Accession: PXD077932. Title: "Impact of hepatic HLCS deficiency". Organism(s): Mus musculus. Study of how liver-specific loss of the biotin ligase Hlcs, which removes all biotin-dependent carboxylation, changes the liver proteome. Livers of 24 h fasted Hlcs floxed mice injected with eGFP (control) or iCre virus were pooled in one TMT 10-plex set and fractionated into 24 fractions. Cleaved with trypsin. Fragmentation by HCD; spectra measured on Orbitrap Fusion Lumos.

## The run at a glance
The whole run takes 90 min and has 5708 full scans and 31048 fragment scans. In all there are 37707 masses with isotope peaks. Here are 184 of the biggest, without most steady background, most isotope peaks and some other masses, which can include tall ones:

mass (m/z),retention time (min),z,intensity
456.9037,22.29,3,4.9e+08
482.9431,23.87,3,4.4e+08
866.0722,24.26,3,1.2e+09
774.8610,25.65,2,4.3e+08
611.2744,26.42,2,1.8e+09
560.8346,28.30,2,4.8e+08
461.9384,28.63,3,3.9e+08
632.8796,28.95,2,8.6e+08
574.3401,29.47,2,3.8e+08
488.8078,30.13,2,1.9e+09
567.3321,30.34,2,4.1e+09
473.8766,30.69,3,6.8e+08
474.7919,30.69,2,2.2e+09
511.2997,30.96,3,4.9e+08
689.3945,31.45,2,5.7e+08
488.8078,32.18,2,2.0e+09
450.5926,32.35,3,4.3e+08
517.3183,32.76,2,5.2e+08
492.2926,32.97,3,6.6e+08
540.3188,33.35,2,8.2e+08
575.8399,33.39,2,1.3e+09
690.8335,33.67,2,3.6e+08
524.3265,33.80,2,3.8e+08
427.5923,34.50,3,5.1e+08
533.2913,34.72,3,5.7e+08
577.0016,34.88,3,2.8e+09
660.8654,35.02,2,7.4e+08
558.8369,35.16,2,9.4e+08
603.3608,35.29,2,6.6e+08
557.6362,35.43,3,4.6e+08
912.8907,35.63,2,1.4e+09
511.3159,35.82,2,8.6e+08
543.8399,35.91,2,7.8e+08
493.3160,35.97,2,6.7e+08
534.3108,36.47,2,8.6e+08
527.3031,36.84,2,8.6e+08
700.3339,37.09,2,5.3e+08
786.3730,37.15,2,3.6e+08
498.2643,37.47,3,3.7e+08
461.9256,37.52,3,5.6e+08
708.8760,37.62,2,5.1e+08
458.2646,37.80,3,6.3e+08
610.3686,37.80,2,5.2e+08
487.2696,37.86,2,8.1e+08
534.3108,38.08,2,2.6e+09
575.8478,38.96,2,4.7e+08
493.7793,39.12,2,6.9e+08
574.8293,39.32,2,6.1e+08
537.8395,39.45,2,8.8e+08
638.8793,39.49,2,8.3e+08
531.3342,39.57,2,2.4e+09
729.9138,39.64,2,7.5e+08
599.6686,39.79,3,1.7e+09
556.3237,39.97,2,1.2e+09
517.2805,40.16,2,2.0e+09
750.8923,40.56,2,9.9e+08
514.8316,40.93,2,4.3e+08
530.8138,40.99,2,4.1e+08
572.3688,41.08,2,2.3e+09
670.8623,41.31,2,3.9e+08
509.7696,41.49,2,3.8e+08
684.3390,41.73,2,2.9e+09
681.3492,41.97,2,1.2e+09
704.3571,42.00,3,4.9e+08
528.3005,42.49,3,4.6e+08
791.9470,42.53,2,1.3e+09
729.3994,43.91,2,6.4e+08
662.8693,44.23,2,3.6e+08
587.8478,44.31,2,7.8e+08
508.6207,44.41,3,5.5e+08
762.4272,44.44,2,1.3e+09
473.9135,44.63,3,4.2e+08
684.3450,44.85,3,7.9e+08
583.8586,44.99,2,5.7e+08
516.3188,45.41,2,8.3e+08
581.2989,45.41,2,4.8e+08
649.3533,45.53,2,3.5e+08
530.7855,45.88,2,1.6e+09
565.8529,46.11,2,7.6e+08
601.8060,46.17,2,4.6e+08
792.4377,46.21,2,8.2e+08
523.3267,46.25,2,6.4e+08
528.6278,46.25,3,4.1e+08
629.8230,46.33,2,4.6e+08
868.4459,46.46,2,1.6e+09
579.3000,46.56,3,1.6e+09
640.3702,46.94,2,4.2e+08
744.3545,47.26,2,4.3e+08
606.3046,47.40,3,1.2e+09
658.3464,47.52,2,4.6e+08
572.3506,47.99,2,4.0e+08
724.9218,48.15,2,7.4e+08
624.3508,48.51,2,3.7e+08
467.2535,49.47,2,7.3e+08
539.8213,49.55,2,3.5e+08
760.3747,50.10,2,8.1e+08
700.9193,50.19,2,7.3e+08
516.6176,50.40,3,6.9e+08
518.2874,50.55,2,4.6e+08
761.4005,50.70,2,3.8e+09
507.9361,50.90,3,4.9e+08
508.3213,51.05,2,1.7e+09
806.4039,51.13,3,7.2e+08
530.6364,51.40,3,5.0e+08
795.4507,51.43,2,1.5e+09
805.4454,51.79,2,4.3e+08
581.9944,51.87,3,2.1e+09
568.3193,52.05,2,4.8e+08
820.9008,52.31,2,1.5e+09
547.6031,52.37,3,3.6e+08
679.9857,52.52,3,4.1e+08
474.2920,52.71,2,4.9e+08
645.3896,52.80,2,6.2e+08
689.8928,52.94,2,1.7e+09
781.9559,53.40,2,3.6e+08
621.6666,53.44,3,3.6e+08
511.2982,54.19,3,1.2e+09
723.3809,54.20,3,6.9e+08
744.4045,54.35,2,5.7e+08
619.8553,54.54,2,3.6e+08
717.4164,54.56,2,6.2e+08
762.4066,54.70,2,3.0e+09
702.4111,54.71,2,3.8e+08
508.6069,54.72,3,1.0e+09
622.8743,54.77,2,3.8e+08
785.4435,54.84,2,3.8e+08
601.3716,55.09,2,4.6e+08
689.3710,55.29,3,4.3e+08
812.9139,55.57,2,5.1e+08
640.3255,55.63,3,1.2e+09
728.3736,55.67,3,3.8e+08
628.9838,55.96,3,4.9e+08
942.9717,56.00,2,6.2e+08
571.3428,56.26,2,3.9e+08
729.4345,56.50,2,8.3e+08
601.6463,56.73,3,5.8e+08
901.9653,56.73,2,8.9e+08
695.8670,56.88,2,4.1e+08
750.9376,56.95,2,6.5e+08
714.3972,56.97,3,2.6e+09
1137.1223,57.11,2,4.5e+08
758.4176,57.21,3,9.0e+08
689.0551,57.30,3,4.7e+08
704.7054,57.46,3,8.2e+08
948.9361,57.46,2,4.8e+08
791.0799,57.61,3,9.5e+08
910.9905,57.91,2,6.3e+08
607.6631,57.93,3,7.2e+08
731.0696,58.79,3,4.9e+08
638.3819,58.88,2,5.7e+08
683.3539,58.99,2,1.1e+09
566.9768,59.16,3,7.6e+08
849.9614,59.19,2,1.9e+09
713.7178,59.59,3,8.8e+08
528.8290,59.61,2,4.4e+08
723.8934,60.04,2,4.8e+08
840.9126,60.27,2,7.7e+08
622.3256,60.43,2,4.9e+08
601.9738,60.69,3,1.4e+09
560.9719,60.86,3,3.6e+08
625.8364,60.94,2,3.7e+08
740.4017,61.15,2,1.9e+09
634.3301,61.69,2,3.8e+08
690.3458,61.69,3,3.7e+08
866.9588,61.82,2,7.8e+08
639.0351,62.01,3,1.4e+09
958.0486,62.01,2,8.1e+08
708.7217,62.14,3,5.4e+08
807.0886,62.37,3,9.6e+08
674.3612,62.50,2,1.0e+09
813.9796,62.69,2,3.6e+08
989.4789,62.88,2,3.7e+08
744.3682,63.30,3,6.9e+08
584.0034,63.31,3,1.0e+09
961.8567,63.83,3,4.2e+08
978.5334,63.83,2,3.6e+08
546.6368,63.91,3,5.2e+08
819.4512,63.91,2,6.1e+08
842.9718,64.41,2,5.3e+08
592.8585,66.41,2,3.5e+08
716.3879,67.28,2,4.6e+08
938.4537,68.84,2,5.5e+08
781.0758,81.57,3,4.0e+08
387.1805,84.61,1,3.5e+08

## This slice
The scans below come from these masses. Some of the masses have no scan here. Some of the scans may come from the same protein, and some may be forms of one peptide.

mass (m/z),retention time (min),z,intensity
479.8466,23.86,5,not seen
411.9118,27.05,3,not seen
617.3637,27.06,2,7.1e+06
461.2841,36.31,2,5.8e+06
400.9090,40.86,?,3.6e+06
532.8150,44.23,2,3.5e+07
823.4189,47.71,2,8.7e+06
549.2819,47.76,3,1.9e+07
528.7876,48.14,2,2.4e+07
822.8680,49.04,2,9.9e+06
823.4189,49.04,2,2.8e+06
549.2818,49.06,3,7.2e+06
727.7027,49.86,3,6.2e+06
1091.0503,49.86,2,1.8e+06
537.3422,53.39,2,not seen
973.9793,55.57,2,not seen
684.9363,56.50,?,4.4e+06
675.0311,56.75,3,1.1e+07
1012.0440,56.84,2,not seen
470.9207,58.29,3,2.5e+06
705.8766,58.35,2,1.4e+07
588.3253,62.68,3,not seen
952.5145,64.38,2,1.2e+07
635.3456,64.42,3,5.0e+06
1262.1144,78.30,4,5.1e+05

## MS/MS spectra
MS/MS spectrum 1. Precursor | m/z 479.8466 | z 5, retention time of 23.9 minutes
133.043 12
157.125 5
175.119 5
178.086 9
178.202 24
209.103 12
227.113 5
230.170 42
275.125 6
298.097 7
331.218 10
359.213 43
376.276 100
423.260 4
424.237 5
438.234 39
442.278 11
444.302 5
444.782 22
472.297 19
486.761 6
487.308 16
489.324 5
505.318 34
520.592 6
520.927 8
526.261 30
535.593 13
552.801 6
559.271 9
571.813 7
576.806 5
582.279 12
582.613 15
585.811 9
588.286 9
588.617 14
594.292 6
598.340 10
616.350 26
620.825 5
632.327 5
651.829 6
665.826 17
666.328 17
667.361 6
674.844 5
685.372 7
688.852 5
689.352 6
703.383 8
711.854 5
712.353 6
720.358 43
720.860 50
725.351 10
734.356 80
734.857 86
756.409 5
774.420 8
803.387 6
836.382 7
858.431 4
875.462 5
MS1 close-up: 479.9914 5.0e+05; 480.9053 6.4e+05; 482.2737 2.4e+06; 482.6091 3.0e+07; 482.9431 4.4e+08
Peak annotations: 376.276 = y1 | 505.318 = y2 | 712.353 = y10(2+) | 359.213 = b1 | 472.297 = b2 | 632.327 = b3 | 875.462 = b5 | 438.234 = b5(2+) | 486.761 = b6(2+) | 585.811 = b8(2+) | 665.826 = b9(2+) | 734.356 = b10(2+) | 535.593 = b11(3+) | 559.271 = b12(3+) | 588.286 = b13(3+) | 487.308 = y2-18 | 616.350 = y3-17 | 703.383 = y4-17 | 774.420 = y5-17 | 858.431 = b5-17 | 576.806 = b8-18(2+) | 725.351 = b10-18(2+) | 331.218 = a1 | 444.302 = a2 | 209.103 = int. HA | 275.125 = int. HH | 298.097 = int. C(cam)H | 133.043 = imm(C(cam)) | 230.170 = tag ion | 588.617 = b13(3+) 13C | 666.328 = b9(2+) 13C | 734.857 = b10(2+) 13C
Putative IDs:
1. (tmt)-ELC(cam)SRPPTC(cam)HHASQEK(tmt), probability 99%
Source protein: Nuclear transcription factor, X-box binding-like 1 (Nfxl1, E9Q8I7)

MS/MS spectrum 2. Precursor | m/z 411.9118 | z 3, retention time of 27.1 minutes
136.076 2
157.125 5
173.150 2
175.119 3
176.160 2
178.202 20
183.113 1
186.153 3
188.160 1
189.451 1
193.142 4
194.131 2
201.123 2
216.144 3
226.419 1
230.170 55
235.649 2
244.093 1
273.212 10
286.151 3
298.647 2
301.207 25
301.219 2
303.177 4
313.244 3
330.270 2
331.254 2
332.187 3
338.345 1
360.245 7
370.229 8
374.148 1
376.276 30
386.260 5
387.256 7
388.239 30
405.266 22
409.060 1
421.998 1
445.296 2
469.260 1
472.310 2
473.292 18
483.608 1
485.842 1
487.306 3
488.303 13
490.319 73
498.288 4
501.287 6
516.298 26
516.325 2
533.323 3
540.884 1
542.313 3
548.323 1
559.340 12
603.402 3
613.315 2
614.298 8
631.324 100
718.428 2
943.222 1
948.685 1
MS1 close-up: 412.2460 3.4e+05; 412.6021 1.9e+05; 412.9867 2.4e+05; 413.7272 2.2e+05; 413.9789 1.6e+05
Peak annotations: 376.276 = y1 | 490.319 = y2 | 603.402 = y3 | 718.428 = y4 | 301.207 = b1 | 388.239 = b2 | 516.298 = b3 | 631.324 = b4 | 472.310 = y2-18 | 473.292 = y2-17 | 370.229 = b2-18 | 498.288 = b3-18 | 613.315 = b4-18 | 614.298 = b4-17 | 273.212 = a1 | 360.245 = a2 | 488.303 = a3 | 244.093 = int. QD | 230.170 = tag ion
Putative IDs:
1. (tmt)-ASQDINK(tmt), probability 98%
Source protein: Anti-CEA 79 single chain Fv (Q921A6)

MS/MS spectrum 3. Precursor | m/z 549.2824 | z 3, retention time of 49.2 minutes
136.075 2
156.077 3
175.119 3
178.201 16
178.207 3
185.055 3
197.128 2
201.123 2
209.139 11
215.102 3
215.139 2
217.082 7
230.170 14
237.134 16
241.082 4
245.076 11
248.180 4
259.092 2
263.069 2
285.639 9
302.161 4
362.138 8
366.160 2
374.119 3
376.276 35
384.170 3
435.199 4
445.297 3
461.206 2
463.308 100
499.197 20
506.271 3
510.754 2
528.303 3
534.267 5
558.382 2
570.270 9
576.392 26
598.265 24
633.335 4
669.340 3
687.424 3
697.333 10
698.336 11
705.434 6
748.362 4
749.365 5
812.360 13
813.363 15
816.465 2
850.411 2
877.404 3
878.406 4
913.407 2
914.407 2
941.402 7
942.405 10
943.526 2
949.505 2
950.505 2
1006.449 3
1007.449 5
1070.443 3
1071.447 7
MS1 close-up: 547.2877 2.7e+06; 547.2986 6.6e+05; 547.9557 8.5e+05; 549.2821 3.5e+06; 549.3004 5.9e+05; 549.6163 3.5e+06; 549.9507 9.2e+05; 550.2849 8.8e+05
Peak annotations: 376.276 = y1 | 463.308 = y2 | 576.392 = y3 | 705.434 = y4 | 949.505 = y6 | 237.134 = b2 | 384.170 = b3 | 499.197 = b4 | 598.265 = b5 | 697.333 = b6 | 812.360 = b7 | 941.402 = b8 | 1070.443 = b9 | 445.297 = y2-18 | 558.382 = y3-18 | 687.424 = y4-18 | 816.465 = y5-18 | 366.160 = b3-18 | 435.199 = b4-64 | 534.267 = b5-64 | 633.335 = b6-64 | 748.362 = b7-64 | 877.404 = b8-64 | 1006.449 = b9-64 | 209.139 = a2 | 570.270 = a5 | 669.340 = a6 | 913.407 = a8 | 201.123 = int. LS | 215.102 = int. DV | 217.082 = int. DE-28 | 241.082 = int. EE-18 | 245.076 = int. DE | 259.092 = int. EE | 263.069 = int. M(ox)D | 362.138 = int. VM(ox)D | 374.119 = int. DEE | 461.206 = int. VM(ox)DV | 230.170 = tag ion | 914.407 = a8 13C | 950.505 = y6 13C
Putative IDs:
1. HVM(ox)DVVDEELSK(tmt), probability 99%
Source protein: Lon protease homolog, mitochondrial (Lonp1, Q8CGK3)

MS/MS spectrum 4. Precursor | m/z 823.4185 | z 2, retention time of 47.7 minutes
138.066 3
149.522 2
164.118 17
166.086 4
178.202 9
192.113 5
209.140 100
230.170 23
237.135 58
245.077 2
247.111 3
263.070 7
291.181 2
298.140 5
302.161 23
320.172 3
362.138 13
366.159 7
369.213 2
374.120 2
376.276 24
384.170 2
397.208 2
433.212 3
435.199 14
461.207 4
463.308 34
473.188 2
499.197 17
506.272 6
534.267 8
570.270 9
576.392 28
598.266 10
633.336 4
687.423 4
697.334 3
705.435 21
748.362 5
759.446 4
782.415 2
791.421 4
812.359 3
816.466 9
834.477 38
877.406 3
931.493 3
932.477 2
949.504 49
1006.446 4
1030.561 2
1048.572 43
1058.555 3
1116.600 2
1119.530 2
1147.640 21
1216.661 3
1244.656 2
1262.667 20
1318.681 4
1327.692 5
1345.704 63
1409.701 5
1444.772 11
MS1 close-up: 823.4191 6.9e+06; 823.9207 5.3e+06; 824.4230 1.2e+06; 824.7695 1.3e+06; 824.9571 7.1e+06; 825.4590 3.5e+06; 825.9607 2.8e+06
Same neutral mass as scan 3, in a different charge state, but 2 min earlier. The peaks in common include scan 3's b5, b6, b7, y1, y2, y3, y4 and y6.
Peak annotations: 376.276 = y1 | 463.308 = y2 | 576.392 = y3 | 705.435 = y4 | 834.477 = y5 | 949.504 = y6 | 1048.572 = y7 | 1147.640 = y8 | 1262.667 = y9 | 1409.701 = y10 | 237.135 = b2 | 384.170 = b3 | 499.197 = b4 | 598.266 = b5 | 697.334 = b6 | 812.359 = b7 | 687.423 = y4-18 | 816.466 = y5-18 | 931.493 = y6-18 | 932.477 = y6-17 | 1030.561 = y7-18 | 1244.656 = y9-18 | 1345.704 = y10-64 | 1444.772 = y11-64 | 320.172 = b3-64 | 366.159 = b3-18 | 435.199 = b4-64 | 534.267 = b5-64 | 633.336 = b6-64 | 748.362 = b7-64 | 877.406 = b8-64 | 1006.446 = b9-64 | 1119.530 = b10-64 | 209.140 = a2 | 570.270 = a5 | 791.421 = prec-64(2+) | 245.077 = int. DE | 247.111 = int. VM(ox) | 263.070 = int. M(ox)D | 362.138 = int. VM(ox)D | 374.120 = int. DEE | 461.207 = int. VM(ox)DV | 473.188 = int. VDEE | 230.170 = tag ion
Putative IDs:
1. HVM(ox)DVVDEELSK(tmt), probability 99%
Source protein: Lon protease homolog, mitochondrial (Lonp1, Q8CGK3)

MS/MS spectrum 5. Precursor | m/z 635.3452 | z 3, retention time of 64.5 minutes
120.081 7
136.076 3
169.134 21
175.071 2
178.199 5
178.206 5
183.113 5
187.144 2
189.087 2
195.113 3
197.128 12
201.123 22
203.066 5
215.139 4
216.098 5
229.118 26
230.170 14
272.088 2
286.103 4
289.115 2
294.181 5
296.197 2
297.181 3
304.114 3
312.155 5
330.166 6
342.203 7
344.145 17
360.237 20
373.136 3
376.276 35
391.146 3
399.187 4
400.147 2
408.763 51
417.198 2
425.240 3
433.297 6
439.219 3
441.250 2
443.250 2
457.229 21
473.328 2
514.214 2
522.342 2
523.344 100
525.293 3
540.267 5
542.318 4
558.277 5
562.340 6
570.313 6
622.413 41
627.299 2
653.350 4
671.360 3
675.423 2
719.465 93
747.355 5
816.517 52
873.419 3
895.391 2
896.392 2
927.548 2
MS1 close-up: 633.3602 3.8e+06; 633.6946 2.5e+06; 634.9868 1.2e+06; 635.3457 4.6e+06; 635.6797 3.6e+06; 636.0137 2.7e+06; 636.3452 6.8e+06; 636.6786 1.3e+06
Peak annotations: 376.276 = y1 | 523.344 = y2 | 622.413 = y3 | 719.465 = y4 | 360.237 = y4(2+) | 816.517 = y5 | 408.763 = y5(2+) | 229.118 = b2 | 342.203 = b3 | 457.229 = b4 | 570.313 = b5 | 671.360 = b6 | 873.419 = b8 | 927.548 = y6-17 | 439.219 = b4-18 | 653.350 = b6-18 | 201.123 = a2 | 542.318 = a5 | 169.134 = int. PV-28 | 175.071 = int. SD-28 | 187.144 = int. LT-28 | 189.087 = int. TS | 195.113 = int. PP | 197.128 = int. PV | 203.066 = int. SD | 215.139 = int. LT | 216.098 = int. SQ | 286.103 = int. TSD-18 | 294.181 = int. PPV | 304.114 = int. TSD | 312.155 = int. DLT-18 | 330.166 = int. DLT | 344.145 = int. DLD | 391.146 = int. TSDS | 417.198 = int. DLTS | 441.250 = int. PPVF | 443.250 = int. LDLT | 120.081 = imm(F) | 230.170 = tag ion
Putative IDs:
1. LDLDLTSDSQPPVFK(tmt), probability 99%
Source protein: Transcription intermediary factor 1-beta (Trim28, Q62318)

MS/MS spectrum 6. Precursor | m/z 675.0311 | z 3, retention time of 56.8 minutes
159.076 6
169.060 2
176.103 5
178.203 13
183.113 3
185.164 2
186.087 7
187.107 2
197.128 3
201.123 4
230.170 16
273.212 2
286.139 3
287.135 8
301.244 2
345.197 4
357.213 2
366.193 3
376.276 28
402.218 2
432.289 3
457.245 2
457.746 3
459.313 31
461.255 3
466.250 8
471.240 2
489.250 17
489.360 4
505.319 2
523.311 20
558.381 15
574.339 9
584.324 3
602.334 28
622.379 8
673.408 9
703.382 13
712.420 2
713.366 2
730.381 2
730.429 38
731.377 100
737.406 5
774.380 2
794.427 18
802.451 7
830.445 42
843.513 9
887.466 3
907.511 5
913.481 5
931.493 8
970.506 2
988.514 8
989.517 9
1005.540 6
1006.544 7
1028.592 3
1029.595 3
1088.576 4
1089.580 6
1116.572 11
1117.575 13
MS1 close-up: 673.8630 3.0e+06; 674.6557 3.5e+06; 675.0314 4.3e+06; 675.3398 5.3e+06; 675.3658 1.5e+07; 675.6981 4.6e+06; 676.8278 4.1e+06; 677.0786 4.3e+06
Peak annotations: 376.276 = y1 | 523.311 = y2 | 622.379 = y3 | 737.406 = y4 | 794.427 = y5 | 907.511 = y6 | 345.197 = b1 | 402.218 = b2 | 489.250 = b3 | 602.334 = b4 | 731.377 = b5 | 830.445 = b6 | 931.493 = b7 | 988.514 = b8 | 1116.572 = b9 | 459.313 = y2-64 | 558.381 = y3-64 | 673.408 = y4-64 | 730.429 = y5-64 | 843.513 = y6-64 | 1028.592 = y8-64 | 471.240 = b3-18 | 584.324 = b4-18 | 713.366 = b5-18 | 913.481 = b7-18 | 970.506 = b8-18 | 461.255 = a3 | 574.339 = a4 | 703.382 = a5 | 802.451 = a6 | 1088.576 = a9 | 159.076 = int. TG | 183.113 = int. SL-18 | 186.087 = int. GQ | 201.123 = int. SL | 286.139 = int. LGD | 287.135 = int. TGQ | 230.170 = tag ion | 989.517 = b8 13C | 1029.595 = y8-64 13C | 1117.575 = b9 13C
Putative IDs:
1. (tmt)-DGSLEVTGQLGDVM(ox)K(tmt), probability 99%
Source protein: Lon protease homolog, mitochondrial (Lonp1, Q8CGK3)

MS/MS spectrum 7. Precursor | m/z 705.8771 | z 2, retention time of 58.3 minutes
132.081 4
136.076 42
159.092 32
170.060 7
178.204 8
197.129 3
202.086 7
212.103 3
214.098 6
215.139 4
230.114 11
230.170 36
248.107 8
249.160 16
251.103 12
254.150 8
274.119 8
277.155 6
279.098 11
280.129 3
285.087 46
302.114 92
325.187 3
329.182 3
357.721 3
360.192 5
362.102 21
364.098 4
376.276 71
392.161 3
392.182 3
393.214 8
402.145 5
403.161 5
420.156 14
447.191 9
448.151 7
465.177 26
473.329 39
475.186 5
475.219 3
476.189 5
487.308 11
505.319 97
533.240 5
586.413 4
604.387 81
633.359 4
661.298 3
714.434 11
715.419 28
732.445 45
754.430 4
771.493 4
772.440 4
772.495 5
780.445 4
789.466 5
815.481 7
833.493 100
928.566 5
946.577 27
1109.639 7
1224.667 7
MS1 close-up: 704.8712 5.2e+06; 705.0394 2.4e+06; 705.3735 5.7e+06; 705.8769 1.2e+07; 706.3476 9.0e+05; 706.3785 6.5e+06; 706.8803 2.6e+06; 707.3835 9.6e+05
Peak annotations: 376.276 = y1 | 505.319 = y2 | 604.387 = y3 | 732.445 = y4 | 833.493 = y5 | 946.577 = y6 | 1109.639 = y7 | 1224.667 = y8 | 302.114 = b2 | 465.177 = b3 | 487.308 = y2-18 | 714.434 = y4-18 | 715.419 = y4-17 | 357.721 = y4-18(2+) | 815.481 = y5-18 | 928.566 = y6-18 | 661.298 = b5-18 | 274.119 = a2 | 197.129 = int. LT-18 | 212.103 = int. TQ-18 | 215.139 = int. LT | 230.114 = int. TQ | 249.160 = int. YL-28 | 251.103 = int. DY-28 | 277.155 = int. YL | 279.098 = int. DY | 329.182 = int. TQV | 392.182 = int. DYL | 136.076 = imm(Y) | 159.092 = imm(W) | 230.170 = tag ion
Putative IDs:
1. WDYLTQVEK(tmt), probability 99%
Source protein: Calcyclin-binding protein (Cacybp, Q9CXW3)

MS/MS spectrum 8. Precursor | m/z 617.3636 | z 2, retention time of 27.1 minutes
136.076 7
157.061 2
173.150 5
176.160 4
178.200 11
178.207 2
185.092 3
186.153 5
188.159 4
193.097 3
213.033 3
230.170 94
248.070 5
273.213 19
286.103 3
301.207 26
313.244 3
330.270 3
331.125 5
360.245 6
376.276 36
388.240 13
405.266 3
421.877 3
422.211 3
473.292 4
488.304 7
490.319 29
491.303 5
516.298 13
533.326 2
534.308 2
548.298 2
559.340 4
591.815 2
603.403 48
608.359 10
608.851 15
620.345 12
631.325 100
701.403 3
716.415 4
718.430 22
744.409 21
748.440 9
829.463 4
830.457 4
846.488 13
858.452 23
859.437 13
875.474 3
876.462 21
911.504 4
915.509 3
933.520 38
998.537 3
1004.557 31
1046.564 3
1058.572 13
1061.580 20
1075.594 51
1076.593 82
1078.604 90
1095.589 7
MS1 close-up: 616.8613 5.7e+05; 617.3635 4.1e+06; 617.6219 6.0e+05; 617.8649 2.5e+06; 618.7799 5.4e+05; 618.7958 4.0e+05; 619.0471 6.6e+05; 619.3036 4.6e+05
The same neutral mass as scan 2, in a different charge state and at about the same time. Shared peaks include scan 2's b1, b2, b3, b4, y1, y2, y3 and y4.
Peak annotations: 376.276 = y1 | 490.319 = y2 | 603.403 = y3 | 718.430 = y4 | 846.488 = y5 | 933.520 = y6 | 301.207 = b1 | 388.240 = b2 | 516.298 = b3 | 631.325 = b4 | 744.409 = b5 | 858.452 = b6 | 473.292 = y2-17 | 701.403 = y4-17 | 829.463 = y5-17 | 915.509 = y6-18 | 273.213 = a1 | 360.245 = a2 | 488.304 = a3 | 716.415 = a5 | 830.457 = a6 | 608.359 = prec-18(2+) | 608.851 = prec-17(2+) | 331.125 = int. SQD | 230.170 = tag ion
Putative IDs:
1. (tmt)-ASQDINK(tmt), probability 99%
Source protein: Anti-CEA 79 single chain Fv (Q921A6)

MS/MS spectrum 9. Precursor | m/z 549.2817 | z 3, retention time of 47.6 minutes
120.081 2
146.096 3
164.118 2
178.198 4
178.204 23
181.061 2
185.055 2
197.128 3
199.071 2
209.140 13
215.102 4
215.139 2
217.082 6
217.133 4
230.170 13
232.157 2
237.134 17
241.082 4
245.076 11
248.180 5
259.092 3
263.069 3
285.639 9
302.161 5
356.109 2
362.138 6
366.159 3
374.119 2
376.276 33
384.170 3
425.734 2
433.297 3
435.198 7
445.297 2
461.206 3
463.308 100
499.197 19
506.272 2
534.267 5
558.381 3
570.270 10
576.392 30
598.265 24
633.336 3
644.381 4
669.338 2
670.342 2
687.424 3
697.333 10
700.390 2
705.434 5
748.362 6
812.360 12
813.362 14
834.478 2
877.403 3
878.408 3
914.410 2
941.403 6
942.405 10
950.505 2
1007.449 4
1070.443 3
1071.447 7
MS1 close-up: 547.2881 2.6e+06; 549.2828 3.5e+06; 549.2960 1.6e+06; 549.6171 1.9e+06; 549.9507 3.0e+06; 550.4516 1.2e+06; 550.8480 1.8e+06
The same neutral mass as scan 4, in a different charge state and at about the same time. Recurring here: that scan's b5, b6, b7, y1, y2, y3, y4 and y5.
Peak annotations: 376.276 = y1 | 463.308 = y2 | 232.157 = y2(2+) | 576.392 = y3 | 705.434 = y4 | 834.478 = y5 | 237.134 = b2 | 384.170 = b3 | 499.197 = b4 | 598.265 = b5 | 697.333 = b6 | 812.360 = b7 | 941.403 = b8 | 1070.443 = b9 | 445.297 = y2-18 | 558.381 = y3-18 | 687.424 = y4-18 | 366.159 = b3-18 | 435.198 = b4-64 | 534.267 = b5-64 | 633.336 = b6-64 | 748.362 = b7-64 | 877.403 = b8-64 | 209.140 = a2 | 570.270 = a5 | 669.338 = a6 | 215.102 = int. DV | 217.082 = int. DE-28 | 241.082 = int. EE-18 | 245.076 = int. DE | 259.092 = int. EE | 263.069 = int. M(ox)D | 356.109 = int. DEE-18 | 362.138 = int. VM(ox)D | 374.119 = int. DEE | 461.206 = int. VM(ox)DV | 230.170 = tag ion | 878.408 = b8-64 13C
Putative IDs:
1. HVM(ox)DVVDEELSK(tmt), probability 99%
Source protein: Lon protease homolog, mitochondrial (Lonp1, Q8CGK3)

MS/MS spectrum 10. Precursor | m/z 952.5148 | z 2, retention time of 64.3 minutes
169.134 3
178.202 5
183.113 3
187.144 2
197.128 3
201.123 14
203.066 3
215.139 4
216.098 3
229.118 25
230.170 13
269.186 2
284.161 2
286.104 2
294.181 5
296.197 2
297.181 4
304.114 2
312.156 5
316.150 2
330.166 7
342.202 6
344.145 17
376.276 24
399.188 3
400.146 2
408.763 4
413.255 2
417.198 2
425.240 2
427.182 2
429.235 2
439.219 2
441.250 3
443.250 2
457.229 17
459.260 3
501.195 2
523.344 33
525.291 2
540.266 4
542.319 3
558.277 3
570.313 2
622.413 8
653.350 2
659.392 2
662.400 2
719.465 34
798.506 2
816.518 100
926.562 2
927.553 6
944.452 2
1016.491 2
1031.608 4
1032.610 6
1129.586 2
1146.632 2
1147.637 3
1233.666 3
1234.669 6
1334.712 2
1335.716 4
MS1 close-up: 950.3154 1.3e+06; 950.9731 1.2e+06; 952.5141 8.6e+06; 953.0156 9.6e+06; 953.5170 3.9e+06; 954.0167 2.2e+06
Same neutral mass as scan 5, in a different charge state and at about the same time. The peaks in common include scan 5's b3, b4, b5, y1, y2, y3, y4 and y5.
Peak annotations: 376.276 = y1 | 523.344 = y2 | 622.413 = y3 | 719.465 = y4 | 816.518 = y5 | 1031.608 = y7 | 1146.632 = y8 | 1233.666 = y9 | 1334.712 = y10 | 229.118 = b2 | 342.202 = b3 | 457.229 = b4 | 570.313 = b5 | 927.553 = y6-17 | 439.219 = b4-18 | 653.350 = b6-18 | 201.123 = a2 | 429.235 = a4 | 542.319 = a5 | 169.134 = int. PV-28 | 187.144 = int. LT-28 | 197.128 = int. PV | 203.066 = int. SD | 215.139 = int. LT | 216.098 = int. SQ | 286.104 = int. TSD-18 | 294.181 = int. PPV | 304.114 = int. TSD | 312.156 = int. DLT-18 | 330.166 = int. DLT | 344.145 = int. DLD | 417.198 = int. DLTS | 441.250 = int. PPVF | 443.250 = int. LDLT | 230.170 = tag ion
Putative IDs:
1. LDLDLTSDSQPPVFK(tmt), probability 99%
Source protein: Transcription intermediary factor 1-beta (Trim28, Q62318)

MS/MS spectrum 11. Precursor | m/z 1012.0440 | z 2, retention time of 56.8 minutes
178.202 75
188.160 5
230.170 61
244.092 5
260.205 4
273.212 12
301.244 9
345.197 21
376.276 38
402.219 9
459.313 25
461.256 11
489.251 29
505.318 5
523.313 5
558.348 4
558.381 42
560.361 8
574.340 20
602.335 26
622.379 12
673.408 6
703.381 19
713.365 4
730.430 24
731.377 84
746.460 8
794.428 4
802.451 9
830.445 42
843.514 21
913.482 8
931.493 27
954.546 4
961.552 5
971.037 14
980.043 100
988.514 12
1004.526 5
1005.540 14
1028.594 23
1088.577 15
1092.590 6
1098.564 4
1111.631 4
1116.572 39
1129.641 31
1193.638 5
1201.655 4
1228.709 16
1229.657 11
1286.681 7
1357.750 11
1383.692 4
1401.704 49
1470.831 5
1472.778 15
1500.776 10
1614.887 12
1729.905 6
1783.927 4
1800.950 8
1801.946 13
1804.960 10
The same neutral mass as scan 6, at another charge and at about the same time. Recurring here: that scan's b6, b7, b8, b9, y1, y2, y3 and y5.
Peak annotations: 376.276 = y1 | 523.313 = y2 | 622.379 = y3 | 794.428 = y5 | 1092.590 = y8 | 1193.638 = y9 | 345.197 = b1 | 402.219 = b2 | 489.251 = b3 | 602.335 = b4 | 731.377 = b5 | 830.445 = b6 | 931.493 = b7 | 988.514 = b8 | 1116.572 = b9 | 1229.657 = b10 | 1286.681 = b11 | 1401.704 = b12 | 1500.776 = b13 | 459.313 = y2-64 | 558.381 = y3-64 | 673.408 = y4-64 | 730.430 = y5-64 | 843.514 = y6-64 | 1028.594 = y8-64 | 1129.641 = y9-64 | 1228.709 = y10-64 | 1357.750 = y11-64 | 1470.831 = y12-64 | 1614.887 = y14-64 | 713.365 = b5-18 | 913.482 = b7-18 | 1098.564 = b9-18 | 1383.692 = b12-18 | 461.256 = a3 | 574.340 = a4 | 703.381 = a5 | 802.451 = a6 | 1088.577 = a9 | 1201.655 = a10 | 1472.778 = a13 | 980.043 = prec-64(2+) | 230.170 = tag ion
Putative IDs:
1. (tmt)-DGSLEVTGQLGDVM(ox)K(tmt), probability 99%
Source protein: Lon protease homolog, mitochondrial (Lonp1, Q8CGK3)

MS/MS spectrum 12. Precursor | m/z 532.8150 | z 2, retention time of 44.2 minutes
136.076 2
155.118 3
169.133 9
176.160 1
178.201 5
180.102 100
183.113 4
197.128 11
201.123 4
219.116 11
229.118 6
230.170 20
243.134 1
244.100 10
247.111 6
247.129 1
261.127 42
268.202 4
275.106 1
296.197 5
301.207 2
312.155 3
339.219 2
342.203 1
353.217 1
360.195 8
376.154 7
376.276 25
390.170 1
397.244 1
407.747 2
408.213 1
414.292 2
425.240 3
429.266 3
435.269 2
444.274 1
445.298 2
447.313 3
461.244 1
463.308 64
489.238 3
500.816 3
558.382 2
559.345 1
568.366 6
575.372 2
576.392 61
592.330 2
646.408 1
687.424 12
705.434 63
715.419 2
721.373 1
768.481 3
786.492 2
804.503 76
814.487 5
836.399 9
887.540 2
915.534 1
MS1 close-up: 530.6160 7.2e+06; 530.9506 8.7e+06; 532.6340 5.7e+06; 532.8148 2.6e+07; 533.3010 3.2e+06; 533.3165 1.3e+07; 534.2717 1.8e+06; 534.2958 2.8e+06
Peak annotations: 376.276 = y1 | 463.308 = y2 | 576.392 = y3 | 705.434 = y4 | 353.217 = y4(2+) | 804.503 = y5 | 261.127 = b2 | 360.195 = b3 | 489.238 = b4 | 445.298 = y2-18 | 558.382 = y3-18 | 687.424 = y4-18 | 786.492 = y5-18 | 887.540 = y6-64 | 197.128 = b2-64 | 296.197 = b3-64 | 425.240 = b4-64 | 461.244 = a4 | 500.816 = prec-64(2+) | 183.113 = int. LS-18 | 201.123 = int. LS | 219.116 = int. M(ox)V-28 | 229.118 = int. VE | 243.134 = int. EL | 247.111 = int. M(ox)V | 342.203 = int. VEL | 376.154 = int. M(ox)VE | 230.170 = tag ion
Putative IDs:
1. LM(ox)VELSK(tmt), probability 99%
Source protein: T-complex protein 1 subunit epsilon (Cct5, P80316)

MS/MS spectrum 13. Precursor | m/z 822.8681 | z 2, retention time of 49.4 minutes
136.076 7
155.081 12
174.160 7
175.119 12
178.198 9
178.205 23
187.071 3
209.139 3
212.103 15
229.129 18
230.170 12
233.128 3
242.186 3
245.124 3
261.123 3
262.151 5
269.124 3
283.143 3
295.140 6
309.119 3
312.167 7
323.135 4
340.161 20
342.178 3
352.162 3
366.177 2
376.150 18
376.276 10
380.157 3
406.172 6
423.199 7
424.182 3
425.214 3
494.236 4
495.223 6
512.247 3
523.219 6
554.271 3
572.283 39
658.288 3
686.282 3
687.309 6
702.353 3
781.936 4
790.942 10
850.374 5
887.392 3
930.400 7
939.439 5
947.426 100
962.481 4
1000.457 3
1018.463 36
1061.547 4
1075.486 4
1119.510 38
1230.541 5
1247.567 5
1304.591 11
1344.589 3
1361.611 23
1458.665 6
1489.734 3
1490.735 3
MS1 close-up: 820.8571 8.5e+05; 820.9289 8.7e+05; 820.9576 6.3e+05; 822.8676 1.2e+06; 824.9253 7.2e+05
Peak annotations: 175.119 = y1 | 262.151 = y2 | 425.214 = y3 | 572.283 = y4 | 687.309 = y5 | 850.374 = y6 | 947.426 = y7 | 1018.463 = y8 | 1119.510 = y9 | 1247.567 = y10 | 1304.591 = y11 | 1361.611 = y12 | 1458.665 = y13 | 187.071 = b2 | 245.124 = y2-17 | 554.271 = y4-18 | 930.400 = y7-17 | 1000.457 = y8-18 | 1230.541 = y10-17 | 1344.589 = y12-17 | 323.135 = b4-18 | 380.157 = b5-18 | 155.081 = int. PG | 212.103 = int. PGG | 233.128 = int. PY-28 | 261.123 = int. PY | 340.161 = int. PGGQ | 376.150 = int. PYD | 512.247 = int. PGGQTA | 523.219 = int. PYDF | 686.282 = int. PYDFY | 136.076 = imm(Y)
Putative IDs:
1. GEPGGQTAPYDFYSR, probability 99%
Source protein: Phenazine biosynthesis-like domain-containing protein 1 (Pbld1, Q9DCG6)

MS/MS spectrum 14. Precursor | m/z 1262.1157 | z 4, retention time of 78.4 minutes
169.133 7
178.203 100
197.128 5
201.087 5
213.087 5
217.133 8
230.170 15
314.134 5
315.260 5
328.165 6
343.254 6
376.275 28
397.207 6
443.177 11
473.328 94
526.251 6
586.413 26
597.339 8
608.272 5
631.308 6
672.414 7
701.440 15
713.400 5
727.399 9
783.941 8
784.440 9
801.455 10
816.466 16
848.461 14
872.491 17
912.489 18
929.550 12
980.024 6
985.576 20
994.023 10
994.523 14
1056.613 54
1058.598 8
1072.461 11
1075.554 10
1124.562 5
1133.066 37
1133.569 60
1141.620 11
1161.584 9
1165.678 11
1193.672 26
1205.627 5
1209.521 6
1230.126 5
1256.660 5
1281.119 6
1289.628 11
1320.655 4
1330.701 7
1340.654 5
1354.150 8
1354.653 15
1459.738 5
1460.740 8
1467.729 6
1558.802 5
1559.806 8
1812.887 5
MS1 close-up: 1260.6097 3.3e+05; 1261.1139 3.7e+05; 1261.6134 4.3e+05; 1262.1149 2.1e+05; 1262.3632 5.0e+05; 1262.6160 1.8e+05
Peak annotations: 376.275 = y1 | 473.328 = y2 | 586.413 = y3 | 701.440 = y4 | 816.466 = y5 | 929.550 = y6 | 1058.598 = y7 | 1205.627 = y8 | 1320.655 = y9 | 1467.729 = y10 | 1812.887 = y13 | 343.254 = b1 | 672.414 = b4 | 801.455 = b5 | 872.491 = b6 | 985.576 = b7 | 1056.613 = b8 | 1193.672 = b9 | 597.339 = b9(2+) | 727.399 = b11(2+) | 783.941 = b12(2+) | 848.461 = b13(2+) | 912.489 = b14(2+) | 994.023 = b15(2+) | 1075.554 = b16(2+) | 1133.066 = b17(2+) | 1289.628 = b20(2+) | 1354.150 = b21(2+) | 1256.660 = y9-64 | 1124.562 = b17-17(2+) | 1281.119 = b20-17(2+) | 315.260 = a1 | 1165.678 = a9 | 169.133 = int. PV-28 | 197.128 = int. PV | 201.087 = int. EA | 213.087 = int. DP | 314.134 = int. DPT | 397.207 = int. EPVA | 443.177 = int. PTDE | 526.251 = int. PVAEE | 608.272 = int. PFTFD | 631.308 = int. PYLEQ | 230.170 = tag ion | 784.440 = b12(2+) 13C | 994.523 = b15(2+) 13C | 1133.569 = b17(2+) 13C | 1354.653 = b21(2+) 13C
Putative IDs:
1. (tmt)-ITVEEALAHPYLEQYYDPTDEPVAEEPFTFDM(ox)ELDDLPK(tmt) with an M+1 precursor, probability 99%
Source protein: Mitogen-activated protein kinase 3 (Mapk3, Q63844)

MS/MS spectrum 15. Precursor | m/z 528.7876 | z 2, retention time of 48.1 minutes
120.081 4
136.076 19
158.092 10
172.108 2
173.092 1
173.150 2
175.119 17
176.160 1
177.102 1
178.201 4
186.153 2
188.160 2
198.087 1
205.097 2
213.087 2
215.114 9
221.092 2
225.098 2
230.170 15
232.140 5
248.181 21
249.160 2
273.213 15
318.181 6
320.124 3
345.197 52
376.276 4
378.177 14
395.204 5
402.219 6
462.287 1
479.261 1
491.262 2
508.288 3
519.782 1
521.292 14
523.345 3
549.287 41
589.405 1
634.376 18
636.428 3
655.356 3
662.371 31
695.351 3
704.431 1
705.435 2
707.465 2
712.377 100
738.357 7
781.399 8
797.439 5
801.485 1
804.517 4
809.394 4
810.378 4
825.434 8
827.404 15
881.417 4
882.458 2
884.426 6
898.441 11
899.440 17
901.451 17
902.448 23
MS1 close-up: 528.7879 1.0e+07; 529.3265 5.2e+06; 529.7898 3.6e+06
Peak annotations: 175.119 = y1 | 232.140 = y2 | 395.204 = y3 | 508.288 = y4 | 655.356 = y5 | 712.377 = y6 | 345.197 = b1 | 402.219 = b2 | 549.287 = b3 | 662.371 = b4 | 825.434 = b5 | 882.458 = b6 | 158.092 = y1-17 | 215.114 = y2-17 | 378.177 = y3-17 | 491.262 = y4-17 | 695.351 = y6-17 | 521.292 = a3 | 634.376 = a4 | 797.439 = a5 | 519.782 = prec-18(2+) | 177.102 = int. GF-28 | 205.097 = int. GF | 221.092 = int. YG | 318.181 = int. GFI | 120.081 = imm(F) | 136.076 = imm(Y) | 230.170 = tag ion
Putative IDs:
1. (tmt)-N(deam)GFIYGR, probability 99%
Source protein: N-fatty-acyl-amino acid synthase/hydrolase PM20D1 (Pm20d1, Q8C165)

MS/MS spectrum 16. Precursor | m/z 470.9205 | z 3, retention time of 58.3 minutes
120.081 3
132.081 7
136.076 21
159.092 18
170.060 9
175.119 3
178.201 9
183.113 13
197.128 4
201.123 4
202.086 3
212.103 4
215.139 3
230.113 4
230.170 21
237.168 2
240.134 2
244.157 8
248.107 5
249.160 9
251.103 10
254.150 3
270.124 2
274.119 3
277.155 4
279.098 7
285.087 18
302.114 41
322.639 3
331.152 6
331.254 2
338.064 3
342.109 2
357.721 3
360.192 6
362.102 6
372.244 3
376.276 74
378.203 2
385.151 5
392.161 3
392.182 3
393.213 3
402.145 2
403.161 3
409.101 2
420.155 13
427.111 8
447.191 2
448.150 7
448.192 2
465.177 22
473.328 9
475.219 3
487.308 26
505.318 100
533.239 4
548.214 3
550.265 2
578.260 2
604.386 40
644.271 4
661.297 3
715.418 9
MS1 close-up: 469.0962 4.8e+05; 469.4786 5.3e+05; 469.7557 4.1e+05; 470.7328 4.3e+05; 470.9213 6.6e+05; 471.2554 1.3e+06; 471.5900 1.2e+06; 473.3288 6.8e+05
The same neutral mass as scan 7, in a different charge state and at about the same time. Recurring here: scan 7's b2, b3, y1, y2 and y3.
Peak annotations: 376.276 = y1 | 505.318 = y2 | 604.386 = y3 | 302.114 = b2 | 465.177 = b3 | 578.260 = b4 | 487.308 = y2-18 | 244.157 = y2-18(2+) | 715.418 = y4-17 | 357.721 = y4-18(2+) | 661.297 = b5-18 | 274.119 = a2 | 550.265 = a4 | 197.128 = int. LT-18 | 212.103 = int. TQ-18 | 215.139 = int. LT | 230.113 = int. TQ | 249.160 = int. YL-28 | 251.103 = int. DY-28 | 277.155 = int. YL | 279.098 = int. DY | 360.192 = int. YLT-18 | 378.203 = int. YLT | 392.182 = int. DYL | 136.076 = imm(Y) | 159.092 = imm(W) | 230.170 = tag ion
Putative IDs:
1. WDYLTQVEK(tmt), probability 99%
Source protein: Calcyclin-binding protein (Cacybp, Q9CXW3)

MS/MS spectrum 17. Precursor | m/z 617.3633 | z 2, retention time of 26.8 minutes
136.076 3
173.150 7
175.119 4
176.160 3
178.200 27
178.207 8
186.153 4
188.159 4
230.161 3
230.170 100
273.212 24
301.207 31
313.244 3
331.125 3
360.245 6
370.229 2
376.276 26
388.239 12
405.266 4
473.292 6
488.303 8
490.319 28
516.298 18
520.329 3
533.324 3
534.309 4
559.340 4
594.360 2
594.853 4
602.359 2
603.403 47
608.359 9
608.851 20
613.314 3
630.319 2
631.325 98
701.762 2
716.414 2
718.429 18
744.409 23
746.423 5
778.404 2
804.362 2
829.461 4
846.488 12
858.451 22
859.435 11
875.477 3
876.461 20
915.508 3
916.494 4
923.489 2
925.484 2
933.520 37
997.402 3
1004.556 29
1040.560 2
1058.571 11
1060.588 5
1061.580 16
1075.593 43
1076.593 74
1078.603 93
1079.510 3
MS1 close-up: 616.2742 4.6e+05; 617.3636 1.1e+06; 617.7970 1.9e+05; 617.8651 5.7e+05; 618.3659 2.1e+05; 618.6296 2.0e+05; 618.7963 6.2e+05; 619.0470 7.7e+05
The same precursor as scan 8 and at about the same time. The peaks in common include scan 8's b5, b6, y1, y2, y3, y4, y5 and y6.
Peak annotations: 376.276 = y1 | 490.319 = y2 | 603.403 = y3 | 718.429 = y4 | 846.488 = y5 | 933.520 = y6 | 301.207 = b1 | 388.239 = b2 | 516.298 = b3 | 631.325 = b4 | 744.409 = b5 | 858.451 = b6 | 473.292 = y2-17 | 829.461 = y5-17 | 915.508 = y6-18 | 916.494 = y6-17 | 370.229 = b2-18 | 613.314 = b4-18 | 273.212 = a1 | 360.245 = a2 | 488.303 = a3 | 716.414 = a5 | 608.359 = prec-18(2+) | 608.851 = prec-17(2+) | 331.125 = int. SQD | 230.170 = tag ion
Putative IDs:
1. (tmt)-ASQDINK(tmt), probability 99%
Source protein: Anti-CEA 79 single chain Fv (Q921A6)

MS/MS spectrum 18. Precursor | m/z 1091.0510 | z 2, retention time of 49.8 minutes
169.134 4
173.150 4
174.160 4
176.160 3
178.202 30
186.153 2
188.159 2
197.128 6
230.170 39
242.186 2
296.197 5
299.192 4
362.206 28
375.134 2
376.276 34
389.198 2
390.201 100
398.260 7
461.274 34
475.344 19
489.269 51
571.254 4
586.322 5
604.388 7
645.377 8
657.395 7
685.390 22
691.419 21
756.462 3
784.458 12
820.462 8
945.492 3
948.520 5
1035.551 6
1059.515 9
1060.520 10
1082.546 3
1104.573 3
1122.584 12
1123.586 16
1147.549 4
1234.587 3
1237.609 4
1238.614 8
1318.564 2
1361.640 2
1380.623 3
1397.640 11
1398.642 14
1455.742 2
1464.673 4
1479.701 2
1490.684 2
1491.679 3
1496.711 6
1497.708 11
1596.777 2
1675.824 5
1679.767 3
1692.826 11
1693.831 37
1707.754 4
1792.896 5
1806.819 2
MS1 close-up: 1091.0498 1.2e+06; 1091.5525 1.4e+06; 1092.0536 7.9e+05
Peak annotations: 376.276 = y1 | 475.344 = y2 | 604.388 = y3 | 691.419 = y4 | 820.462 = y5 | 948.520 = y6 | 1035.551 = y7 | 1122.584 = y8 | 1237.609 = y9 | 1397.640 = y10 | 1496.711 = y11 | 1692.826 = y13 | 390.201 = b1 | 489.269 = b2 | 586.322 = b3 | 685.390 = b4 | 784.458 = b5 | 1059.515 = b7 | 1361.640 = b10 | 1490.684 = b11 | 1104.573 = y8-18 | 1380.623 = y10-17 | 362.206 = a1 | 461.274 = a2 | 657.395 = a4 | 756.462 = a5 | 1082.546 = prec-17(2+) | 169.134 = int. VP-28 | 197.128 = int. VP | 296.197 = int. VPV | 375.134 = int. VC(cam)D | 571.254 = int. PVVC(cam)D | 230.170 = tag ion | 1060.520 = b7 13C | 1123.586 = y8 13C | 1398.642 = y10 13C | 1491.679 = b11 13C
Putative IDs:
1. (tmt)-C(cam)VPVVC(cam)DSSQESEVK(tmt), probability 99%
Source protein: Dehydrogenase/reductase SDR family member 1 (Dhrs1, Q99L04)

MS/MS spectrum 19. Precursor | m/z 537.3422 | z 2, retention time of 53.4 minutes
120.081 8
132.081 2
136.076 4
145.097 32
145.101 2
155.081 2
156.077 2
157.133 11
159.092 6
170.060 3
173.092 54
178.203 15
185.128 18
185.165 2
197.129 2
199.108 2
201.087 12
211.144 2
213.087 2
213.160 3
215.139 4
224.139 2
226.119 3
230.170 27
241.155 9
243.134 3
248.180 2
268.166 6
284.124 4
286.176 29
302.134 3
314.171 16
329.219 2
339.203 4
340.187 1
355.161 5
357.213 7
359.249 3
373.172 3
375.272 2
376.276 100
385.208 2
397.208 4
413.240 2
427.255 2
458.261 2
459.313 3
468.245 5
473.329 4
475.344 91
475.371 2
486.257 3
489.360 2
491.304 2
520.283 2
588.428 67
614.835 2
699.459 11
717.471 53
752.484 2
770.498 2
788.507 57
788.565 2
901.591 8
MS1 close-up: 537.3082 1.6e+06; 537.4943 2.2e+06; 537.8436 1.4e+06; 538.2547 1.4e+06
Peak annotations: 376.276 = y1 | 475.344 = y2 | 588.428 = y3 | 717.471 = y4 | 788.507 = y5 | 185.128 = b2 | 286.176 = b3 | 357.213 = b4 | 486.257 = b5 | 359.249 = y1-17 | 699.459 = y4-18 | 770.498 = y5-18 | 268.166 = b3-18 | 339.203 = b4-18 | 468.245 = b5-18 | 157.133 = a2 | 329.219 = a4 | 458.261 = a5 | 145.097 = int. TA-28 | 155.081 = int. TA-18 | 173.092 = int. TA | 185.165 = int. IV-28 | 197.129 = int. LT-18 | 201.087 = int. AE | 213.160 = int. IV | 215.139 = int. LT | 243.134 = int. EI | 284.124 = int. TAE-18 | 302.134 = int. TAE | 314.171 = int. AEI | 413.240 = int. AEIV | 230.170 = tag ion
Putative IDs:
1. ALTAEIVK(tmt), probability 99%
Source protein: Lon protease homolog, mitochondrial (Lonp1, Q8CGK3)

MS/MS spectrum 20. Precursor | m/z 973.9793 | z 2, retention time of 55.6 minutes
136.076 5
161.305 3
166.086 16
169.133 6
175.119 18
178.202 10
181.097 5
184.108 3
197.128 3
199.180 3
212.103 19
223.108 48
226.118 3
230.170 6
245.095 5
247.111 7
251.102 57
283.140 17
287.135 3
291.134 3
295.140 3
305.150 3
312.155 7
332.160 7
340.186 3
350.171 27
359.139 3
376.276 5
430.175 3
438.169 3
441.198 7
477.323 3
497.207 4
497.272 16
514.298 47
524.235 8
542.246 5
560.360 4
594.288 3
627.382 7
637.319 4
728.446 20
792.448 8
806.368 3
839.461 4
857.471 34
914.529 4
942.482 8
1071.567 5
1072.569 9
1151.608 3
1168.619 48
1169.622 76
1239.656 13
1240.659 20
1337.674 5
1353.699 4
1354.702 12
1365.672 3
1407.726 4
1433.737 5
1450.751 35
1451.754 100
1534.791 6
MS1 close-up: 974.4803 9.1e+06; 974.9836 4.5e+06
Peak annotations: 175.119 = y1 | 514.298 = y4 | 627.382 = y5 | 857.471 = y7 | 1071.567 = y9 | 1168.619 = y10 | 1239.656 = y11 | 1353.699 = y12 | 1450.751 = y13 | 251.102 = b2 | 350.171 = b3 | 497.207 = b4 | 287.135 = y2-17 | 497.272 = y4-17 | 839.461 = y7-18 | 1433.737 = y13-17 | 332.160 = b3-18 | 223.108 = a2 | 169.133 = int. PV-28 | 184.108 = int. PN-28 | 197.128 = int. PV | 212.103 = int. PN | 245.095 = int. M(ox)P | 247.111 = int. VM(ox) | 283.140 = int. PNA | 312.155 = int. PVD | 340.186 = int. PLE | 359.139 = int. M(ox)PN | 430.175 = int. M(ox)PNA | 441.198 = int. PVDE | 542.246 = int. PVDET | 594.288 = int. PNAPVD | 136.076 = imm(Y)
Putative IDs:
1. SYVM(ox)PNAPVDETIPLER, probability 99%
Source protein: Endonuclease G, mitochondrial (Endog, O08600)

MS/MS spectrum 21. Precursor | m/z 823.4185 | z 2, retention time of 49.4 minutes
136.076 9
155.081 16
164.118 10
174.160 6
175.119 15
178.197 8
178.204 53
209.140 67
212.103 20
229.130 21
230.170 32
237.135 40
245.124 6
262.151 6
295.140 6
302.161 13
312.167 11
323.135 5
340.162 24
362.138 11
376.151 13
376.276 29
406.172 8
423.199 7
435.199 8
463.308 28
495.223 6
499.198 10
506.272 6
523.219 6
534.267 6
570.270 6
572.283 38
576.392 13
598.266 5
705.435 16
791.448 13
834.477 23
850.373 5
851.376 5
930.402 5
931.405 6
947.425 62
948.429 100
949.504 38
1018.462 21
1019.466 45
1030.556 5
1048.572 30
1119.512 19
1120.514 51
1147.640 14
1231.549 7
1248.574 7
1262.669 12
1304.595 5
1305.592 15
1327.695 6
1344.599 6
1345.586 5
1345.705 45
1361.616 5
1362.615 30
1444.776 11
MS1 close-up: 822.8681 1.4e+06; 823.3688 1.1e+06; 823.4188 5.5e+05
Same precursor as scan 4, but 2 min later. The peaks in common include that scan's y2, y3, y4, y5, y6, y7, y8 and y9.
Peak annotations: 376.276 = y1 | 463.308 = y2 | 576.392 = y3 | 705.435 = y4 | 834.477 = y5 | 949.504 = y6 | 1048.572 = y7 | 1147.640 = y8 | 1262.669 = y9 | 237.135 = b2 | 499.198 = b4 | 598.266 = b5 | 1030.556 = y7-18 | 1345.705 = y10-64 | 1444.776 = y11-64 | 435.199 = b4-64 | 534.267 = b5-64 | 340.162 = b6-18(2+) | 209.140 = a2 | 570.270 = a5 | 362.138 = int. VM(ox)D | 230.170 = tag ion
Putative IDs:
1. HVM(ox)DVVDEELSK(tmt), probability 99%
Source protein: Lon protease homolog, mitochondrial (Lonp1, Q8CGK3)

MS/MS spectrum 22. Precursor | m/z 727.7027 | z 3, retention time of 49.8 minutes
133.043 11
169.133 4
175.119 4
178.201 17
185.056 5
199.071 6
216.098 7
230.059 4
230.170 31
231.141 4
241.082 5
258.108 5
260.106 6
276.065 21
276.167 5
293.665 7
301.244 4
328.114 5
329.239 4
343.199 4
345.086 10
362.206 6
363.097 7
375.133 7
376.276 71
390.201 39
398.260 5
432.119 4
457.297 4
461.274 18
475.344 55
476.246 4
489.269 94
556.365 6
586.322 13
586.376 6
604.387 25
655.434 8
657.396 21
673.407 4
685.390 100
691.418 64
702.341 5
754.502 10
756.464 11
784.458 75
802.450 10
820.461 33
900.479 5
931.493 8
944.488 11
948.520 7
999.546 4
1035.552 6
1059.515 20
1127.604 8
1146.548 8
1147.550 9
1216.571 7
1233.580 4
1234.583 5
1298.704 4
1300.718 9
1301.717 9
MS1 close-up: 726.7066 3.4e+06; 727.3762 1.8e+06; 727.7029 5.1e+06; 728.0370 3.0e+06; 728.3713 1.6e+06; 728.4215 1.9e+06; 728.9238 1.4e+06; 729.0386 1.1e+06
Same neutral mass as scan 18, at another charge and at about the same time. Recurring here: scan 18's b7, y1, y2, y3, y4, y5, y6 and y7.
Peak annotations: 376.276 = y1 | 475.344 = y2 | 604.387 = y3 | 691.418 = y4 | 820.461 = y5 | 948.520 = y6 | 1035.552 = y7 | 390.201 = b1 | 489.269 = b2 | 586.322 = b3 | 685.390 = b4 | 784.458 = b5 | 944.488 = b6 | 1059.515 = b7 | 1146.548 = b8 | 1233.580 = b9 | 586.376 = y3-18 | 673.407 = y4-18 | 802.450 = y5-18 | 931.493 = y6-17 | 362.206 = a1 | 461.274 = a2 | 657.396 = a4 | 756.464 = a5 | 216.098 = int. SQ | 258.108 = int. QE | 260.106 = int. VC(cam) | 276.065 = int. C(cam)D | 345.086 = int. C(cam)DS-18 | 363.097 = int. C(cam)DS | 375.133 = int. VC(cam)D | 133.043 = imm(C(cam)) | 230.170 = tag ion | 1147.550 = b8 13C | 1234.583 = b9 13C
Putative IDs:
1. (tmt)-C(cam)VPVVC(cam)DSSQESEVK(tmt), probability 99%
Source protein: Dehydrogenase/reductase SDR family member 1 (Dhrs1, Q99L04)
Likely co-fragmented peptide: (tmt)-VQVVVPEAETR, 2+, precursor 728.42. Ions: 175.119 = y1 | 276.167 = y2 | 457.297 = b2 | 476.246 = y4 | 556.365 = b3 | 655.434 = b4 | 702.341 = y6 | 754.502 = b5 | 900.479 = y8 | 999.546 = y9 | 1127.604 = y10

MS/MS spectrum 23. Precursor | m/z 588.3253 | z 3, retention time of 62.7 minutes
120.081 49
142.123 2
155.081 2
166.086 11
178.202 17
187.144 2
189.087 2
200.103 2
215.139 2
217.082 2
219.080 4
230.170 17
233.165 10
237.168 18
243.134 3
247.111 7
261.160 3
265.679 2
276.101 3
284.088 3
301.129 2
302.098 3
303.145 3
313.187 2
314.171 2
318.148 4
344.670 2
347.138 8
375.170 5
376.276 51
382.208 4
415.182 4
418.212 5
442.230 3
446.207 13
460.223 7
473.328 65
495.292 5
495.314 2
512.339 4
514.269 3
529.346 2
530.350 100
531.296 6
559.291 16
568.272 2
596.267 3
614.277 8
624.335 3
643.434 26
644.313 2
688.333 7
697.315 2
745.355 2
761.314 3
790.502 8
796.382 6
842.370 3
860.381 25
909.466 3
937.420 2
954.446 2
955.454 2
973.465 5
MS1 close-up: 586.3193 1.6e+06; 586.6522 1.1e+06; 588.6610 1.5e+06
Peak annotations: 376.276 = y1 | 473.328 = y2 | 237.168 = y2(2+) | 530.350 = y3 | 265.679 = y3(2+) | 643.434 = y4 | 790.502 = y5 | 247.111 = b2 | 318.148 = b3 | 375.170 = b4 | 446.207 = b5 | 559.291 = b6 | 688.333 = b7 | 745.355 = b8 | 860.381 = b9 | 973.465 = b10 | 512.339 = y3-18 | 382.208 = b5-64 | 495.292 = b6-64 | 624.335 = b7-64 | 796.382 = b9-64 | 842.370 = b9-18 | 909.466 = b10-64 | 955.454 = b10-18 | 418.212 = a5 | 531.296 = a6 | 155.081 = int. GP | 200.103 = int. AGA | 215.139 = int. LE-28 | 219.080 = int. M(ox)A | 233.165 = int. LF-28 | 243.134 = int. LE | 261.160 = int. LF | 276.101 = int. M(ox)AG | 284.088 = int. EGD-18 | 302.098 = int. EGD | 313.187 = int. AGAL | 314.171 = int. ALE | 347.138 = int. M(ox)AGA | 415.182 = int. LEGD | 120.081 = imm(F) | 230.170 = tag ion
Putative IDs:
1. VM(ox)AGALEGDLFIGPK(tmt), probability 95%
Source protein: Beta-centractin (Actr1b, Q8R5C5) (or a close relative)

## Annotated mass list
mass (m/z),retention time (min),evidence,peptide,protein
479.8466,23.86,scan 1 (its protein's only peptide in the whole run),(tmt)-ELC(cam)SRPPTC(cam)HHASQEK(tmt),Nfxl1 (rests on one peptide)
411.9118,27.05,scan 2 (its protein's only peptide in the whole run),(tmt)-ASQDINK(tmt),Anti-CEA 79 single chain Fv (Q921A6) (rests on one peptide)
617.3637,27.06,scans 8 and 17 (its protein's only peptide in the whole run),(tmt)-ASQDINK(tmt),Anti-CEA 79 single chain Fv (Q921A6) (rests on one peptide)
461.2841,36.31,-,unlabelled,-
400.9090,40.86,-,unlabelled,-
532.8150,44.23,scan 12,LM(ox)VELSK(tmt),Cct5
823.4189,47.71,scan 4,HVM(ox)DVVDEELSK(tmt),Lonp1
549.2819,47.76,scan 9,HVM(ox)DVVDEELSK(tmt),Lonp1
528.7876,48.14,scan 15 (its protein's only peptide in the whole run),(tmt)-N(deam)GFIYGR,Pm20d1 (rests on one peptide)
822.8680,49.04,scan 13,GEPGGQTAPYDFYSR,Pbld1
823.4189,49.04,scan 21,HVM(ox)DVVDEELSK(tmt),Lonp1
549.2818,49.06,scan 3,HVM(ox)DVVDEELSK(tmt),Lonp1
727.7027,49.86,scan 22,(tmt)-C(cam)VPVVC(cam)DSSQESEVK(tmt),Dhrs1
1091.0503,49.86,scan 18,(tmt)-C(cam)VPVVC(cam)DSSQESEVK(tmt),Dhrs1
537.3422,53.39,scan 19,ALTAEIVK(tmt),Lonp1
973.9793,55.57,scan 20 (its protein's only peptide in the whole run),SYVM(ox)PNAPVDETIPLER,Endog (rests on one peptide)
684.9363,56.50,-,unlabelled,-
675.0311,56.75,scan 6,(tmt)-DGSLEVTGQLGDVM(ox)K(tmt),Lonp1
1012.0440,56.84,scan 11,(tmt)-DGSLEVTGQLGDVM(ox)K(tmt),Lonp1
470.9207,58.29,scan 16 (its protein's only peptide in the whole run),WDYLTQVEK(tmt),Cacybp (rests on one peptide)
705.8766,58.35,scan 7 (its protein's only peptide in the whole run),WDYLTQVEK(tmt),Cacybp (rests on one peptide)
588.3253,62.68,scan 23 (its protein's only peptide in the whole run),VM(ox)AGALEGDLFIGPK(tmt),Actr1b (or a close relative) (rests on one peptide)
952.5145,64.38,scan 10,LDLDLTSDSQPPVFK(tmt),Trim28
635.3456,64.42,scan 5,LDLDLTSDSQPPVFK(tmt),Trim28
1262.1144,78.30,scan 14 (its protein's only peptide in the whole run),(tmt)-ITVEEALAHPYLEQYYDPTDEPVAEEPFTFDM(ox)ELDDLPK(tmt) with an M+1 precursor,Mapk3 (rests on one peptide)

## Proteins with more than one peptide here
- Scans 3, 4, 6, 9, 11, 19 and 21: 3 peptides of Lon protease homolog, mitochondrial (Lonp1, Q8CGK3). These scans cover residues 280-287, 422-433 and 786-800 of its 949 residues.